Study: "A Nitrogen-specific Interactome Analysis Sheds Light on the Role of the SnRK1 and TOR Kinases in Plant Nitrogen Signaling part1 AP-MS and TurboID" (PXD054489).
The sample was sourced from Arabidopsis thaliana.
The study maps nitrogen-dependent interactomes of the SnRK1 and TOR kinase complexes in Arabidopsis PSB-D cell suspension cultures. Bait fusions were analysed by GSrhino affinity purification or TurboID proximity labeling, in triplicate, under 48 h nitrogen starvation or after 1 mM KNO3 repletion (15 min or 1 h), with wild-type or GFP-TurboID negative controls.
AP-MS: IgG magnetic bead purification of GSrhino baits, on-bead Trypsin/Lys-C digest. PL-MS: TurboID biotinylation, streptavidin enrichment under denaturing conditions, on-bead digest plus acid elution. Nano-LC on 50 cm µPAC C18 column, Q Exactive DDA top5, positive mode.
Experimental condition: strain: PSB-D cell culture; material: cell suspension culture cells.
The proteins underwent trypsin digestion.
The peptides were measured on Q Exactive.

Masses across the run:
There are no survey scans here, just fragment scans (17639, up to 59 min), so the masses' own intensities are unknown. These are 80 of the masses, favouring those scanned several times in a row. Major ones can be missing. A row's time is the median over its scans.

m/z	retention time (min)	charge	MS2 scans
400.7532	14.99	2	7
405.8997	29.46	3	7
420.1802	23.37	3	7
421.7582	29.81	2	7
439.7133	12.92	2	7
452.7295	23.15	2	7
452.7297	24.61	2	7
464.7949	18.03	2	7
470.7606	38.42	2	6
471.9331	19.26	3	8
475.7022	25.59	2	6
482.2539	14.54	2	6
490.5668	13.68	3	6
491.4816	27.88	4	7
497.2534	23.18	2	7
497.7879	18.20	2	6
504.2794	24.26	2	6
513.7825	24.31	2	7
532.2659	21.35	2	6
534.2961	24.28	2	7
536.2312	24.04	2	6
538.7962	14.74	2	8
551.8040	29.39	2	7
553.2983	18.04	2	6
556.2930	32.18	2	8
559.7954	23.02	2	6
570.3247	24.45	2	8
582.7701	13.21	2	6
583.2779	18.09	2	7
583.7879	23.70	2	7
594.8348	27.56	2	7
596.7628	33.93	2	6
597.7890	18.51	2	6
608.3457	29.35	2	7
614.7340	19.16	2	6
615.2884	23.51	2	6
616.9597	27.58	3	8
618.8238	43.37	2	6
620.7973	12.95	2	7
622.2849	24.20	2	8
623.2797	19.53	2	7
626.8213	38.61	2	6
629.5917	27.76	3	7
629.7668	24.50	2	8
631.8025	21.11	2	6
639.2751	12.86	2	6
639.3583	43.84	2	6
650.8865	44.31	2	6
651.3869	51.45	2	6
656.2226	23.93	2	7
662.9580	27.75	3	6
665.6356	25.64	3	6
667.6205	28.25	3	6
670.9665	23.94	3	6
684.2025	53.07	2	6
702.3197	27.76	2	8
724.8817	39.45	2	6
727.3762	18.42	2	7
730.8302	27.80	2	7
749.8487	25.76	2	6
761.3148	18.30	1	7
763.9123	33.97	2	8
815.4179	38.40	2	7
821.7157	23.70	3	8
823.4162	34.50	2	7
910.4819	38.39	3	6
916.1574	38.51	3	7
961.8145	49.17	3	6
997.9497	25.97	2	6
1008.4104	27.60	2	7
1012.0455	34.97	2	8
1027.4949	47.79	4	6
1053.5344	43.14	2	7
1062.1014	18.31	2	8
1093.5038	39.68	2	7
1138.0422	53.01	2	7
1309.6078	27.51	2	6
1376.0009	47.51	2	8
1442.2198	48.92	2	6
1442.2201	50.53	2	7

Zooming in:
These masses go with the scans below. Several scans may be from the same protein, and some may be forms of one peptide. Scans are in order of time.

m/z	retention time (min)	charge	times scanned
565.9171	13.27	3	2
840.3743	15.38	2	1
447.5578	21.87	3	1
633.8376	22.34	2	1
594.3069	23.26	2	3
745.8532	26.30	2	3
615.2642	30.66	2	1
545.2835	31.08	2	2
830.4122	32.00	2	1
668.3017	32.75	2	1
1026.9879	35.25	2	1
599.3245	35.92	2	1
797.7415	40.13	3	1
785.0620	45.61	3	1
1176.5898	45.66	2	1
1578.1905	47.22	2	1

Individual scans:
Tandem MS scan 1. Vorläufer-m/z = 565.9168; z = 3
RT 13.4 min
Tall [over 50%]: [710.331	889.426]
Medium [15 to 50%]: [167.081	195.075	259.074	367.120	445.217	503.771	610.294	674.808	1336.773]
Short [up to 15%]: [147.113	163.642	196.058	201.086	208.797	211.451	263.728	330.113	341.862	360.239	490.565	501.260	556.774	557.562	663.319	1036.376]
Marked peaks:
147.113  y(1)
889.426  y(9)
445.217  y(9)^2+
610.294  y(12)^2+
674.808  y(13)^2+
710.331  y(14)^2+
259.074  b(2)-H2O
330.113  b(3)-H2O
201.086  internal AE
Top hit: EM[Oxidation]AEDSKPEESSGGVK
Est. probability: 0.90
Lower-ranked matches: n/a

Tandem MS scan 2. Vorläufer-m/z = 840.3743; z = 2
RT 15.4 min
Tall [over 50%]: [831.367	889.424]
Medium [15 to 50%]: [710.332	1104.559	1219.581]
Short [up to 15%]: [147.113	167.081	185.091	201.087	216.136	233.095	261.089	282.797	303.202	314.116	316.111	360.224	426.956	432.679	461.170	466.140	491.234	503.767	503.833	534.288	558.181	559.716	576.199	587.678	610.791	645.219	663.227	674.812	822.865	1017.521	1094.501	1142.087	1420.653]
Compared with scan 1, the neutral mass is about 15.99 Da lighter. The peaks in common include scan 1's y(1), y(9), y(13)^2+ and y(14)^2+.
Marked peaks:
147.113  y(1)
303.202  y(3)
360.224  y(4)
534.288  y(6)
889.424  y(9)
1017.521  y(10)
1104.559  y(11)
1219.581  y(12)
674.812  y(13)^2+
710.332  y(14)^2+
261.089  b(2)
461.170  b(4)
576.199  b(5)
663.227  b(6)
314.116  b(3)-H2O
558.181  b(5)-H2O
645.219  b(6)-H2O
233.095  a(2)
831.367  prec-H2O^2+
201.087  internal AE
216.136  internal SK
316.111  internal AED
Top hit: EMAEDSKPEESSGGVK
Est. probability: 0.99
Lower-ranked matches: n/a

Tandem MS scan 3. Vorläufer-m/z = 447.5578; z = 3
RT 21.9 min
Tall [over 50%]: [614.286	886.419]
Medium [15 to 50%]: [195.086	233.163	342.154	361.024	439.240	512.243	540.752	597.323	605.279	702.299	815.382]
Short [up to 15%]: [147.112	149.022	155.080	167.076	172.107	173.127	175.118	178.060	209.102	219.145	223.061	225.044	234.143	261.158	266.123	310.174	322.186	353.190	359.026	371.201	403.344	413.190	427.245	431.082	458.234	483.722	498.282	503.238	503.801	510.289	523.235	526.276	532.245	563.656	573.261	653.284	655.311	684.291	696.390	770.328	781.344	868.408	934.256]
Marked peaks:
147.112  y(1)
234.143  y(2)
371.201  y(3)
458.234  y(4)
573.261  y(5)
702.299  y(6)
815.382  y(7)
886.419  y(8)
512.243  y(9)^2+
540.752  y(10)^2+
614.286  y(11)^2+
261.158  b(2)
526.276  b(5)
353.190  y(3)-H2O
684.291  y(6)-H2O
868.408  y(8)-H2O
503.238  y(9)-H2O^2+
532.245  y(10)-NH3^2+
605.279  y(11)-H2O^2+
233.163  a(2)
195.086  internal GH
209.102  internal HA
266.123  internal GHA
322.186  internal HAL
342.154  internal FGH
413.190  internal FGHA
Top hit: IFGHALEDSHSK
Est. probability: 0.50
Lower-ranked matches: IFGHAIEDSHSK (prob. 0.50)

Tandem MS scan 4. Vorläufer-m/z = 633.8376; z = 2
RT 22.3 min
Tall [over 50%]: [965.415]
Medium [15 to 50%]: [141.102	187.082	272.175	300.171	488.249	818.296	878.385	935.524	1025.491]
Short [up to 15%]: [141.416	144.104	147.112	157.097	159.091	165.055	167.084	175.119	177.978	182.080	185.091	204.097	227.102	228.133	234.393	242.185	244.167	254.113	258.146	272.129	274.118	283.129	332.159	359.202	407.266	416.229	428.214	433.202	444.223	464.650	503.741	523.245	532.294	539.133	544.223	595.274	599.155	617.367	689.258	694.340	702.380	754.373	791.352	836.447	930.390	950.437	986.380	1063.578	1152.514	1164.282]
Marked peaks:
204.097  y(2)
332.159  y(3)
754.373  y(7)
1025.491  y(10)
242.185  b(2)
836.447  b(8)
935.524  b(9)
1063.578  b(10)
532.294  b(10)^2+
Top hit: LKPSSPPEVQAN
Est. probability: 0.65
Lower-ranked matches: anything else (prob. 0.35)

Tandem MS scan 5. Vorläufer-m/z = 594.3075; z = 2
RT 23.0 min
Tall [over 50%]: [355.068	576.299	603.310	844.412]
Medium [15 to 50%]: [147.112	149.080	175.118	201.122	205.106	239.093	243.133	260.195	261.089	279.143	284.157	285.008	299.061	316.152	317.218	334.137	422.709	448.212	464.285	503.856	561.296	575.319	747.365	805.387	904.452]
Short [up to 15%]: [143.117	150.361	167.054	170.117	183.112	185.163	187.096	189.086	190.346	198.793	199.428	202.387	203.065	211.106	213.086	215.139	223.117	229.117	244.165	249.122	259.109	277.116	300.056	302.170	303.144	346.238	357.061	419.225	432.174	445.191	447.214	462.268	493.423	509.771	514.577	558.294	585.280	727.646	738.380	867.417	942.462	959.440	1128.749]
Marked peaks: none made
Top hit: none found

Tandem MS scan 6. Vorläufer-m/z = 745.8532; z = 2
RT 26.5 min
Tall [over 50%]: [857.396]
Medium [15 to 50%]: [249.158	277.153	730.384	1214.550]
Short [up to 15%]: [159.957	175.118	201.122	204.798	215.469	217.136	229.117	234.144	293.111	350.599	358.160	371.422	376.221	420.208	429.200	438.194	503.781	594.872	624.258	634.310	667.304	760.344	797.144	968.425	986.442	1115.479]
Marked peaks:
234.144  y(2)
420.208  y(4)
760.344  y(7)
857.396  y(8)
429.200  y(8)^2+
986.442  y(9)
1115.479  y(10)
1214.550  y(11)
277.153  b(2)
376.221  b(3)
634.310  b(5)
968.425  y(9)-H2O
249.158  a(2)
201.122  internal VE-CO
229.117  internal VE
358.160  internal VEE
438.194  internal PPQD
624.258  internal PPQDAD
Top hit: YIVEEPPQDADSK
Est. probability: 0.99
Lower-ranked matches: n/a

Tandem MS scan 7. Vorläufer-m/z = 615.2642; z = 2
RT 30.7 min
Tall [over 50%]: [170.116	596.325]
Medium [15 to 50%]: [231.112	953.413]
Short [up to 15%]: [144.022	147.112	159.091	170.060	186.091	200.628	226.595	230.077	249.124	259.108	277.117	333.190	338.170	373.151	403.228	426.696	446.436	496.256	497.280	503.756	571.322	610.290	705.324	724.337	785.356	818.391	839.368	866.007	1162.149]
Marked peaks:
147.112  y(1)
333.190  y(2)
496.256  y(3)
610.290  y(4)
724.337  y(5)
839.368  y(6)
953.413  y(7)
277.117  b(2)
259.108  b(2)-H2O
373.151  b(3)-H2O
249.124  a(2)
159.091  immonium W
Top hit: EFNDNNYWK
Est. probability: 0.99
Lower-ranked matches: n/a

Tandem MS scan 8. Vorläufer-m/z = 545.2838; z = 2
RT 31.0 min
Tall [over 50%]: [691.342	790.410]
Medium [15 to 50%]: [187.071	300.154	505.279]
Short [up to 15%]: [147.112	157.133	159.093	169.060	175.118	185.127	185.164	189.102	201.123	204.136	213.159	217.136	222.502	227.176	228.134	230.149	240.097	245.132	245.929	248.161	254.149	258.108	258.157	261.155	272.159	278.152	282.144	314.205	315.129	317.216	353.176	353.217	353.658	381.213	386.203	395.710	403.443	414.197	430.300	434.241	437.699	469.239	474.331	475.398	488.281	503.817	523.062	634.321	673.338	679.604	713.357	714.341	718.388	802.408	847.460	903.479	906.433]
Marked peaks:
147.112  y(1)
278.152  y(2)
434.241  y(4)
505.279  y(5)
634.321  y(6)
691.342  y(7)
790.410  y(8)
395.710  y(8)^2+
187.071  b(2)
300.154  b(3)
673.338  y(7)-H2O
169.060  b(2)-H2O
282.144  b(3)-H2O
381.213  b(4)-H2O
272.159  a(3)
185.164  internal IV-CO
213.159  internal IV
228.134  internal AGV
240.097  internal GEA-H2O
258.108  internal GEA
315.129  internal GEAG
Top hit: EGIVGEAGVMK
Est. probability: 0.99
Lower-ranked matches: n/a

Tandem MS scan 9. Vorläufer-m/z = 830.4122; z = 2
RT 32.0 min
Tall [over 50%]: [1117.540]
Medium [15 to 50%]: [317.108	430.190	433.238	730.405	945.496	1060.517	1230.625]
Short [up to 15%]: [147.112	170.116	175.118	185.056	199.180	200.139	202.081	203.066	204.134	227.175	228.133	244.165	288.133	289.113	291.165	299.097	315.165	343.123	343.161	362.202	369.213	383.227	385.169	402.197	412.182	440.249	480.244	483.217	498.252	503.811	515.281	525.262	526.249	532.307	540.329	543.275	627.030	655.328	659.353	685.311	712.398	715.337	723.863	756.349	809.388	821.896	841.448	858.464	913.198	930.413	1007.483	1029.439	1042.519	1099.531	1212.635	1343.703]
Marked peaks:
147.112  y(1)
204.134  y(2)
291.165  y(3)
362.202  y(4)
433.238  y(5)
532.307  y(6)
730.405  y(8)
858.464  y(9)
945.496  y(10)
1060.517  y(11)
1117.540  y(12)
1230.625  y(13)
1343.703  y(14)
203.066  b(2)
317.108  b(3)
430.190  b(4)
543.275  b(5)
930.413  b(9)
515.281  y(6)-NH3
712.398  y(8)-H2O
1042.519  y(11)-H2O
1099.531  y(12)-H2O
185.056  b(2)-H2O
299.097  b(3)-H2O
412.182  b(4)-H2O
525.262  b(5)-H2O
526.249  b(5)-NH3
289.113  a(3)
402.197  a(4)
821.896  prec-NH3^2+
199.180  internal LL-CO
200.139  internal NL-CO
202.081  internal SN
227.175  internal LL
228.133  internal NL
315.165  internal SNL
369.213  internal PTVA
440.249  internal PTVAA
Top hit: DSNLLGDSQPTVAASGK
Est. probability: 0.99
Lower-ranked matches: n/a

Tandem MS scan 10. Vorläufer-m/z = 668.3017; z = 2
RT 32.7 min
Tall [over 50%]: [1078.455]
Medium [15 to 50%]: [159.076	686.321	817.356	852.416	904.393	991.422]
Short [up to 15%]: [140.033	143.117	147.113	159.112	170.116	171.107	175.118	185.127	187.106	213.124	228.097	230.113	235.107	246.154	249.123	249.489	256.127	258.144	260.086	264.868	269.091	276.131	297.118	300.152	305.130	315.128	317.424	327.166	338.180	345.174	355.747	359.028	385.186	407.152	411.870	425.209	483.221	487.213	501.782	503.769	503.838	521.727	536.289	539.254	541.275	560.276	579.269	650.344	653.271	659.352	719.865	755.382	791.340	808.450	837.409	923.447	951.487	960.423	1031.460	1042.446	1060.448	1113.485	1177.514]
Marked peaks:
175.118  y(1)
338.180  y(2)
425.209  y(3)
539.254  y(4)
686.321  y(5)
817.356  y(6)
904.393  y(7)
991.422  y(8)
1078.455  y(9)
1177.514  y(10)
159.076  b(2)
258.144  b(3)
345.174  b(4)
487.213  y(8)-H2O^2+
1060.448  y(9)-H2O
327.166  b(4)-H2O
159.112  internal VS-CO
187.106  internal VS
Top hit: SAVSSSMFNSYR
Est. probability: 0.99
Lower-ranked matches: n/a

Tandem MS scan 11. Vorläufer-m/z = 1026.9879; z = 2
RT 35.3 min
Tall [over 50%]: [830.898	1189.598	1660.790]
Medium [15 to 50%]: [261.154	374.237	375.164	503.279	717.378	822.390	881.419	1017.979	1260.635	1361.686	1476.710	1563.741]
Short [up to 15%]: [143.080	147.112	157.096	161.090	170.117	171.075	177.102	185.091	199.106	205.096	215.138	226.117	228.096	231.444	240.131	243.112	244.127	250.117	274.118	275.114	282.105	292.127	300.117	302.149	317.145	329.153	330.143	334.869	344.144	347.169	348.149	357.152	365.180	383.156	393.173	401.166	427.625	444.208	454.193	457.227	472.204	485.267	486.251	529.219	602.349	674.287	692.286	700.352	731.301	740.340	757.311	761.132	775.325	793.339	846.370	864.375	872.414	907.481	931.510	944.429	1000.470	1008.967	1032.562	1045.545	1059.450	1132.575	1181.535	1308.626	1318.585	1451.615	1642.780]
Marked peaks:
147.112  y(1)
261.154  y(2)
374.237  y(3)
503.279  y(4)
602.349  y(5)
717.378  y(6)
931.510  y(8)
1045.545  y(9)
1132.575  y(10)
1189.598  y(11)
1260.635  y(12)
1361.686  y(13)
1476.710  y(14)
1563.741  y(15)
1660.790  y(16)
830.898  y(16)^2+
881.419  y(17)^2+
205.096  b(2)
292.127  b(3)
393.173  b(4)
692.286  b(7)
793.339  b(8)
864.375  b(9)
1451.615  b(15)
244.127  y(2)-NH3
485.267  y(4)-H2O
486.251  y(4)-NH3
700.352  y(6)-NH3
1642.780  y(16)-H2O
822.390  y(16)-NH3^2+
872.414  y(17)-H2O^2+
274.118  b(3)-H2O
375.164  b(4)-H2O
775.325  b(8)-H2O
1318.585  b(14)-H2O
177.102  a(2)
365.180  a(4)
1017.979  prec-H2O^2+
157.096  internal PS-CO
185.091  internal PS
199.106  internal TP
215.138  internal TI
282.105  internal PSD-H2O
300.117  internal PSD
317.145  internal TAGS
344.144  internal DVE
401.166  internal TPSD
444.208  internal NTID
457.227  internal IDVE
472.204  internal PSDTA
529.219  internal PSDTAG
Top hit: FGSTPSDTAGSNTIDVELNK
Est. probability: 0.99
Lower-ranked matches: n/a

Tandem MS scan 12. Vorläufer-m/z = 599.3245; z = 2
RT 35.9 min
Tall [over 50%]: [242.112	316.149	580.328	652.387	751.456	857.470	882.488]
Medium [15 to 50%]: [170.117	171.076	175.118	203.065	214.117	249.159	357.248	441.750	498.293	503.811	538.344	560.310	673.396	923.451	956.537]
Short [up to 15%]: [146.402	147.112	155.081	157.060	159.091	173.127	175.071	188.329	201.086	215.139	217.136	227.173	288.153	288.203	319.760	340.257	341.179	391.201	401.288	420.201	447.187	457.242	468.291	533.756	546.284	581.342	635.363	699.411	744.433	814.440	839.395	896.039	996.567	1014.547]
Marked peaks:
175.118  y(1)
288.203  y(2)
401.288  y(3)
538.344  y(4)
652.387  y(5)
751.456  y(6)
882.488  y(7)
441.750  y(7)^2+
498.293  y(8)^2+
203.065  b(2)
316.149  b(3)
447.187  b(4)
635.363  y(5)-NH3
175.071  a(2)
288.153  a(3)
Top hit: SDLMVNHILR
Est. probability: 0.99
Lower-ranked matches: n/a

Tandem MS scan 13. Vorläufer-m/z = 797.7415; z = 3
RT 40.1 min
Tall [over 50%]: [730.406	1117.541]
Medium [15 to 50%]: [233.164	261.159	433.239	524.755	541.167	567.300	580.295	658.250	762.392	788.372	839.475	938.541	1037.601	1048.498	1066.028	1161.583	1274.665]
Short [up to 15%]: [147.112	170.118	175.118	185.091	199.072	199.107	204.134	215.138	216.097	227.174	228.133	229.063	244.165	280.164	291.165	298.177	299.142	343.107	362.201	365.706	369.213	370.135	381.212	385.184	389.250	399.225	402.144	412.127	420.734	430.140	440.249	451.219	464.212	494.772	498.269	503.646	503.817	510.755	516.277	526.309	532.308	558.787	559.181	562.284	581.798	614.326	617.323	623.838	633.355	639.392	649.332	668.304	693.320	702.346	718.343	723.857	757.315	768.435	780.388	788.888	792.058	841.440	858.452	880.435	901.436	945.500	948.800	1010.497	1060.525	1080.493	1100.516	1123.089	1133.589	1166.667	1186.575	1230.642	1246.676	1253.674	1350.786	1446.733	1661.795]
Compared with scan 9, the neutral mass is about 731.39 Da heavier. The peaks in common include scan 9's y(5), y(6), y(8), y(9), y(10), y(11), y(12) and y(13). Shifted by that mass: that scan's b(3) to 1048.498 (b(9) here), b(4) to 1161.583 (b(10) here), b(5) to 1274.665 (b(11) here), b(9) to 1661.795 (b(15) here).
Marked peaks:
147.112  y(1)
204.134  y(2)
291.165  y(3)
362.201  y(4)
433.239  y(5)
532.308  y(6)
633.355  y(7)
730.406  y(8)
365.706  y(8)^2+
858.452  y(9)
945.500  y(10)
1060.525  y(11)
1117.541  y(12)
1230.642  y(13)
1066.028  y(21)^2+
261.159  b(2)
1048.498  b(9)
524.755  b(9)^2+
1161.583  b(10)
1274.665  b(11)
1446.733  b(13)
723.857  b(13)^2+
1661.795  b(15)
841.440  y(9)-NH3
420.734  y(9)-H2O^2+
1100.516  y(12)-NH3
233.164  a(2)
1133.589  a(10)
1246.676  a(11)
792.058  prec-NH3^3+
199.107  internal PT
216.097  internal SQ
227.174  internal LL
228.133  internal NL
280.164  internal PTV-H2O
298.177  internal PTV
369.213  internal PTVA
399.225  internal LLGD
440.249  internal PTVAA
Top hit: FLLSDRDSNLLGDSQPTVAASGK
Est. probability: 0.99
Lower-ranked matches: n/a

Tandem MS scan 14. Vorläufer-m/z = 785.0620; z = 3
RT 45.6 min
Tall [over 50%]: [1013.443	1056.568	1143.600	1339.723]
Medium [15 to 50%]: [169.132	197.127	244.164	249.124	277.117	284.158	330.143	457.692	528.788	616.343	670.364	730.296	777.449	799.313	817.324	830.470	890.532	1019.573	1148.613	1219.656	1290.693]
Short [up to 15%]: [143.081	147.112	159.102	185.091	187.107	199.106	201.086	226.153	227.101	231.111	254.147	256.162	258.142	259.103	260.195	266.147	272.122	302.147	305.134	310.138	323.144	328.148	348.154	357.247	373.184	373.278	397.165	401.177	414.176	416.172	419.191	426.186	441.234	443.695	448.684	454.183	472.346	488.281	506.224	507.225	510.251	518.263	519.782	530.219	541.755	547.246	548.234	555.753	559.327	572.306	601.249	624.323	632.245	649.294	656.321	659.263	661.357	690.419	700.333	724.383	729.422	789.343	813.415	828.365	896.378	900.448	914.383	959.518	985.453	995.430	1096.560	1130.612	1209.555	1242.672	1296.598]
Marked peaks:
147.112  y(1)
244.164  y(2)
357.247  y(3)
488.281  y(4)
559.327  y(5)
616.343  y(6)
729.422  y(7)
830.470  y(8)
959.518  y(9)
1056.568  y(10)
528.788  y(10)^2+
1143.600  y(11)
572.306  y(11)^2+
1242.672  y(12)
1339.723  y(13)
670.364  y(13)^2+
323.144  b(3)
454.183  b(4)
601.249  b(5)
730.296  b(6)
817.324  b(7)
914.383  b(8)
457.692  b(8)^2+
1013.443  b(9)
507.225  b(9)^2+
555.753  b(10)^2+
1209.555  b(11)
1296.598  b(12)
226.153  y(2)-H2O
519.782  y(10)-H2O^2+
661.357  y(13)-H2O^2+
305.134  b(3)-H2O
799.313  b(7)-H2O
448.684  b(8)-H2O^2+
995.430  b(9)-H2O
547.246  b(10)-NH3^2+
426.186  a(4)
985.453  a(9)
169.132  internal PV-CO
185.091  internal SP
187.107  internal VS
197.127  internal PV
199.106  internal PE-CO
227.101  internal PE
249.124  internal FE-CO
266.147  internal SPV-H2O
277.117  internal FE
284.158  internal SPV
310.138  internal PET-H2O
328.148  internal PET
397.165  internal QHM
416.172  internal HMF
441.234  internal PETI
510.251  internal PVSPE
Top hit: GQHMFESPVPVSPETIGAMLPK isolated at M+1
Est. probability: 0.99
Lower-ranked matches: n/a

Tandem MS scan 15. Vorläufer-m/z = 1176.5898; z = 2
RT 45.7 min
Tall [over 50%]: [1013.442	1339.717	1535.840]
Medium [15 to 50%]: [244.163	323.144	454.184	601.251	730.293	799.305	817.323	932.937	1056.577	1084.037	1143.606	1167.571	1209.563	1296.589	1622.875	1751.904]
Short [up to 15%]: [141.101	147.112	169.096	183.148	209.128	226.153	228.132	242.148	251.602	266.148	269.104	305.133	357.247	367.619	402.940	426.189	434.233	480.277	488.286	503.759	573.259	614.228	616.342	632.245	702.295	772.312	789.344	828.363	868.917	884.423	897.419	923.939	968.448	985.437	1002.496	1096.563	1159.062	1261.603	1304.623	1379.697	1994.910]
Marked peaks:
147.112  y(1)
244.163  y(2)
357.247  y(3)
488.286  y(4)
616.342  y(6)
1056.577  y(10)
1143.606  y(11)
1339.717  y(13)
1535.840  y(15)
1622.875  y(16)
1751.904  y(17)
1084.037  y(20)^2+
323.144  b(3)
454.184  b(4)
601.251  b(5)
730.293  b(6)
817.323  b(7)
1013.442  b(9)
1209.563  b(11)
1296.589  b(12)
868.917  b(16)^2+
897.419  b(17)^2+
932.937  b(18)^2+
226.153  y(2)-H2O
305.133  b(3)-H2O
799.305  b(7)-H2O
923.939  b(18)-H2O^2+
426.189  a(4)
573.259  a(5)
702.295  a(6)
1167.571  prec-H2O^2+
242.148  internal IGA
269.104  internal HM
480.277  internal PVPVS
Top hit: GQHMFESPVPVSPETIGAMLPK
Est. probability: 0.99
Lower-ranked matches: n/a

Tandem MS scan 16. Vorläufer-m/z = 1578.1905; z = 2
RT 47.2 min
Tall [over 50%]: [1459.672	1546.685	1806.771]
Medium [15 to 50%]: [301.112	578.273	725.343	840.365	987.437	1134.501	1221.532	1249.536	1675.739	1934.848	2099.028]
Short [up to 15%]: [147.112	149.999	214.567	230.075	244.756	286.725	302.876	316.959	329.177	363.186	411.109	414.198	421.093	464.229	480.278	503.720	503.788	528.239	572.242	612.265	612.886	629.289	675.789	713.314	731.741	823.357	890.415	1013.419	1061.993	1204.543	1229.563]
Marked peaks:
147.112  y(1)
363.186  y(3)
464.229  y(4)
578.273  y(5)
725.343  y(6)
840.365  y(7)
987.437  y(8)
1134.501  y(9)
1249.536  y(10)
1459.672  y(12)
1546.685  y(13)
1675.739  y(14)
1806.771  y(15)
1934.848  y(16)
230.075  b(2)
301.112  b(3)
414.198  b(4)
528.239  b(5)
629.289  b(6)
1221.532  b(11)
823.357  y(7)-NH3
612.265  b(6)-NH3
713.314  b(7)-NH3
329.177  internal LNT
Top hit: DNALNTTETNFQMESPLDFFDFNTSEK
Est. probability: 0.99
Lower-ranked matches: n/a

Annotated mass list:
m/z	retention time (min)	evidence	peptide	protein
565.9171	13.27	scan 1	EM[Oxidation]AEDSKPEESSGGVK	SIT4 phosphatase-associated family protein (A0A178WMU8)
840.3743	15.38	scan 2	EMAEDSKPEESSGGVK	SIT4 phosphatase-associated family protein (A0A178WMU8)
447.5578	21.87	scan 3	IFGHALEDSHSK (I or L uncertain)	SIT4 phosphatase-associated family protein (A0A178WMU8)
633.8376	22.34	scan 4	LKPSSPPEVQAN (uncertain)	SIT4 phosphatase-associated family protein (A0A178WMU8), if the peptide is right
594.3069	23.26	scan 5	unknown	-
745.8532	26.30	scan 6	YIVEEPPQDADSK	SIT4 phosphatase-associated family protein (A0A178WMU8)
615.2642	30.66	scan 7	EFNDNNYWK	SIT4 phosphatase-associated family protein (A0A178WMU8)
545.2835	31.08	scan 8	EGIVGEAGVMK	SIT4 phosphatase-associated family protein (A0A178WMU8)
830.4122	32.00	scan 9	DSNLLGDSQPTVAASGK	SIT4 phosphatase-associated family protein (A0A178WMU8)
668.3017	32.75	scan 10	SAVSSSMFNSYR	SIT4 phosphatase-associated family protein (A0A178WMU8)
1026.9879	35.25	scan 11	FGSTPSDTAGSNTIDVELNK	SIT4 phosphatase-associated family protein (A0A178WMU8)
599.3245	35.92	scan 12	SDLMVNHILR	SIT4 phosphatase-associated family protein (A0A178WMU8)
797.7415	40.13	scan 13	FLLSDRDSNLLGDSQPTVAASGK	SIT4 phosphatase-associated family protein (A0A178WMU8)
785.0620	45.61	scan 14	GQHMFESPVPVSPETIGAMLPK isolated at M+1	SIT4 phosphatase-associated family protein (A0A178WMU8)
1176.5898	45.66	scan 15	GQHMFESPVPVSPETIGAMLPK	SIT4 phosphatase-associated family protein (A0A178WMU8)
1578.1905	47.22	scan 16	DNALNTTETNFQMESPLDFFDFNTSEK	SIT4 phosphatase-associated family protein (A0A178WMU8)

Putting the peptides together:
- Scans 1, 2, 3, 6, 7, 8, 9, 10, 11, 12, 13, 14, 15 and 16: 12 peptides of SIT4 phosphatase-associated family protein (AXX17_At1g07730, A0A178WMU8). These scans cover residues 61-73, 241-252, 271-304, 396-405, 413-435, 603-622, 651-677, 769-779 and 783-807 of its 816 residues. Scan 4 may belong here too.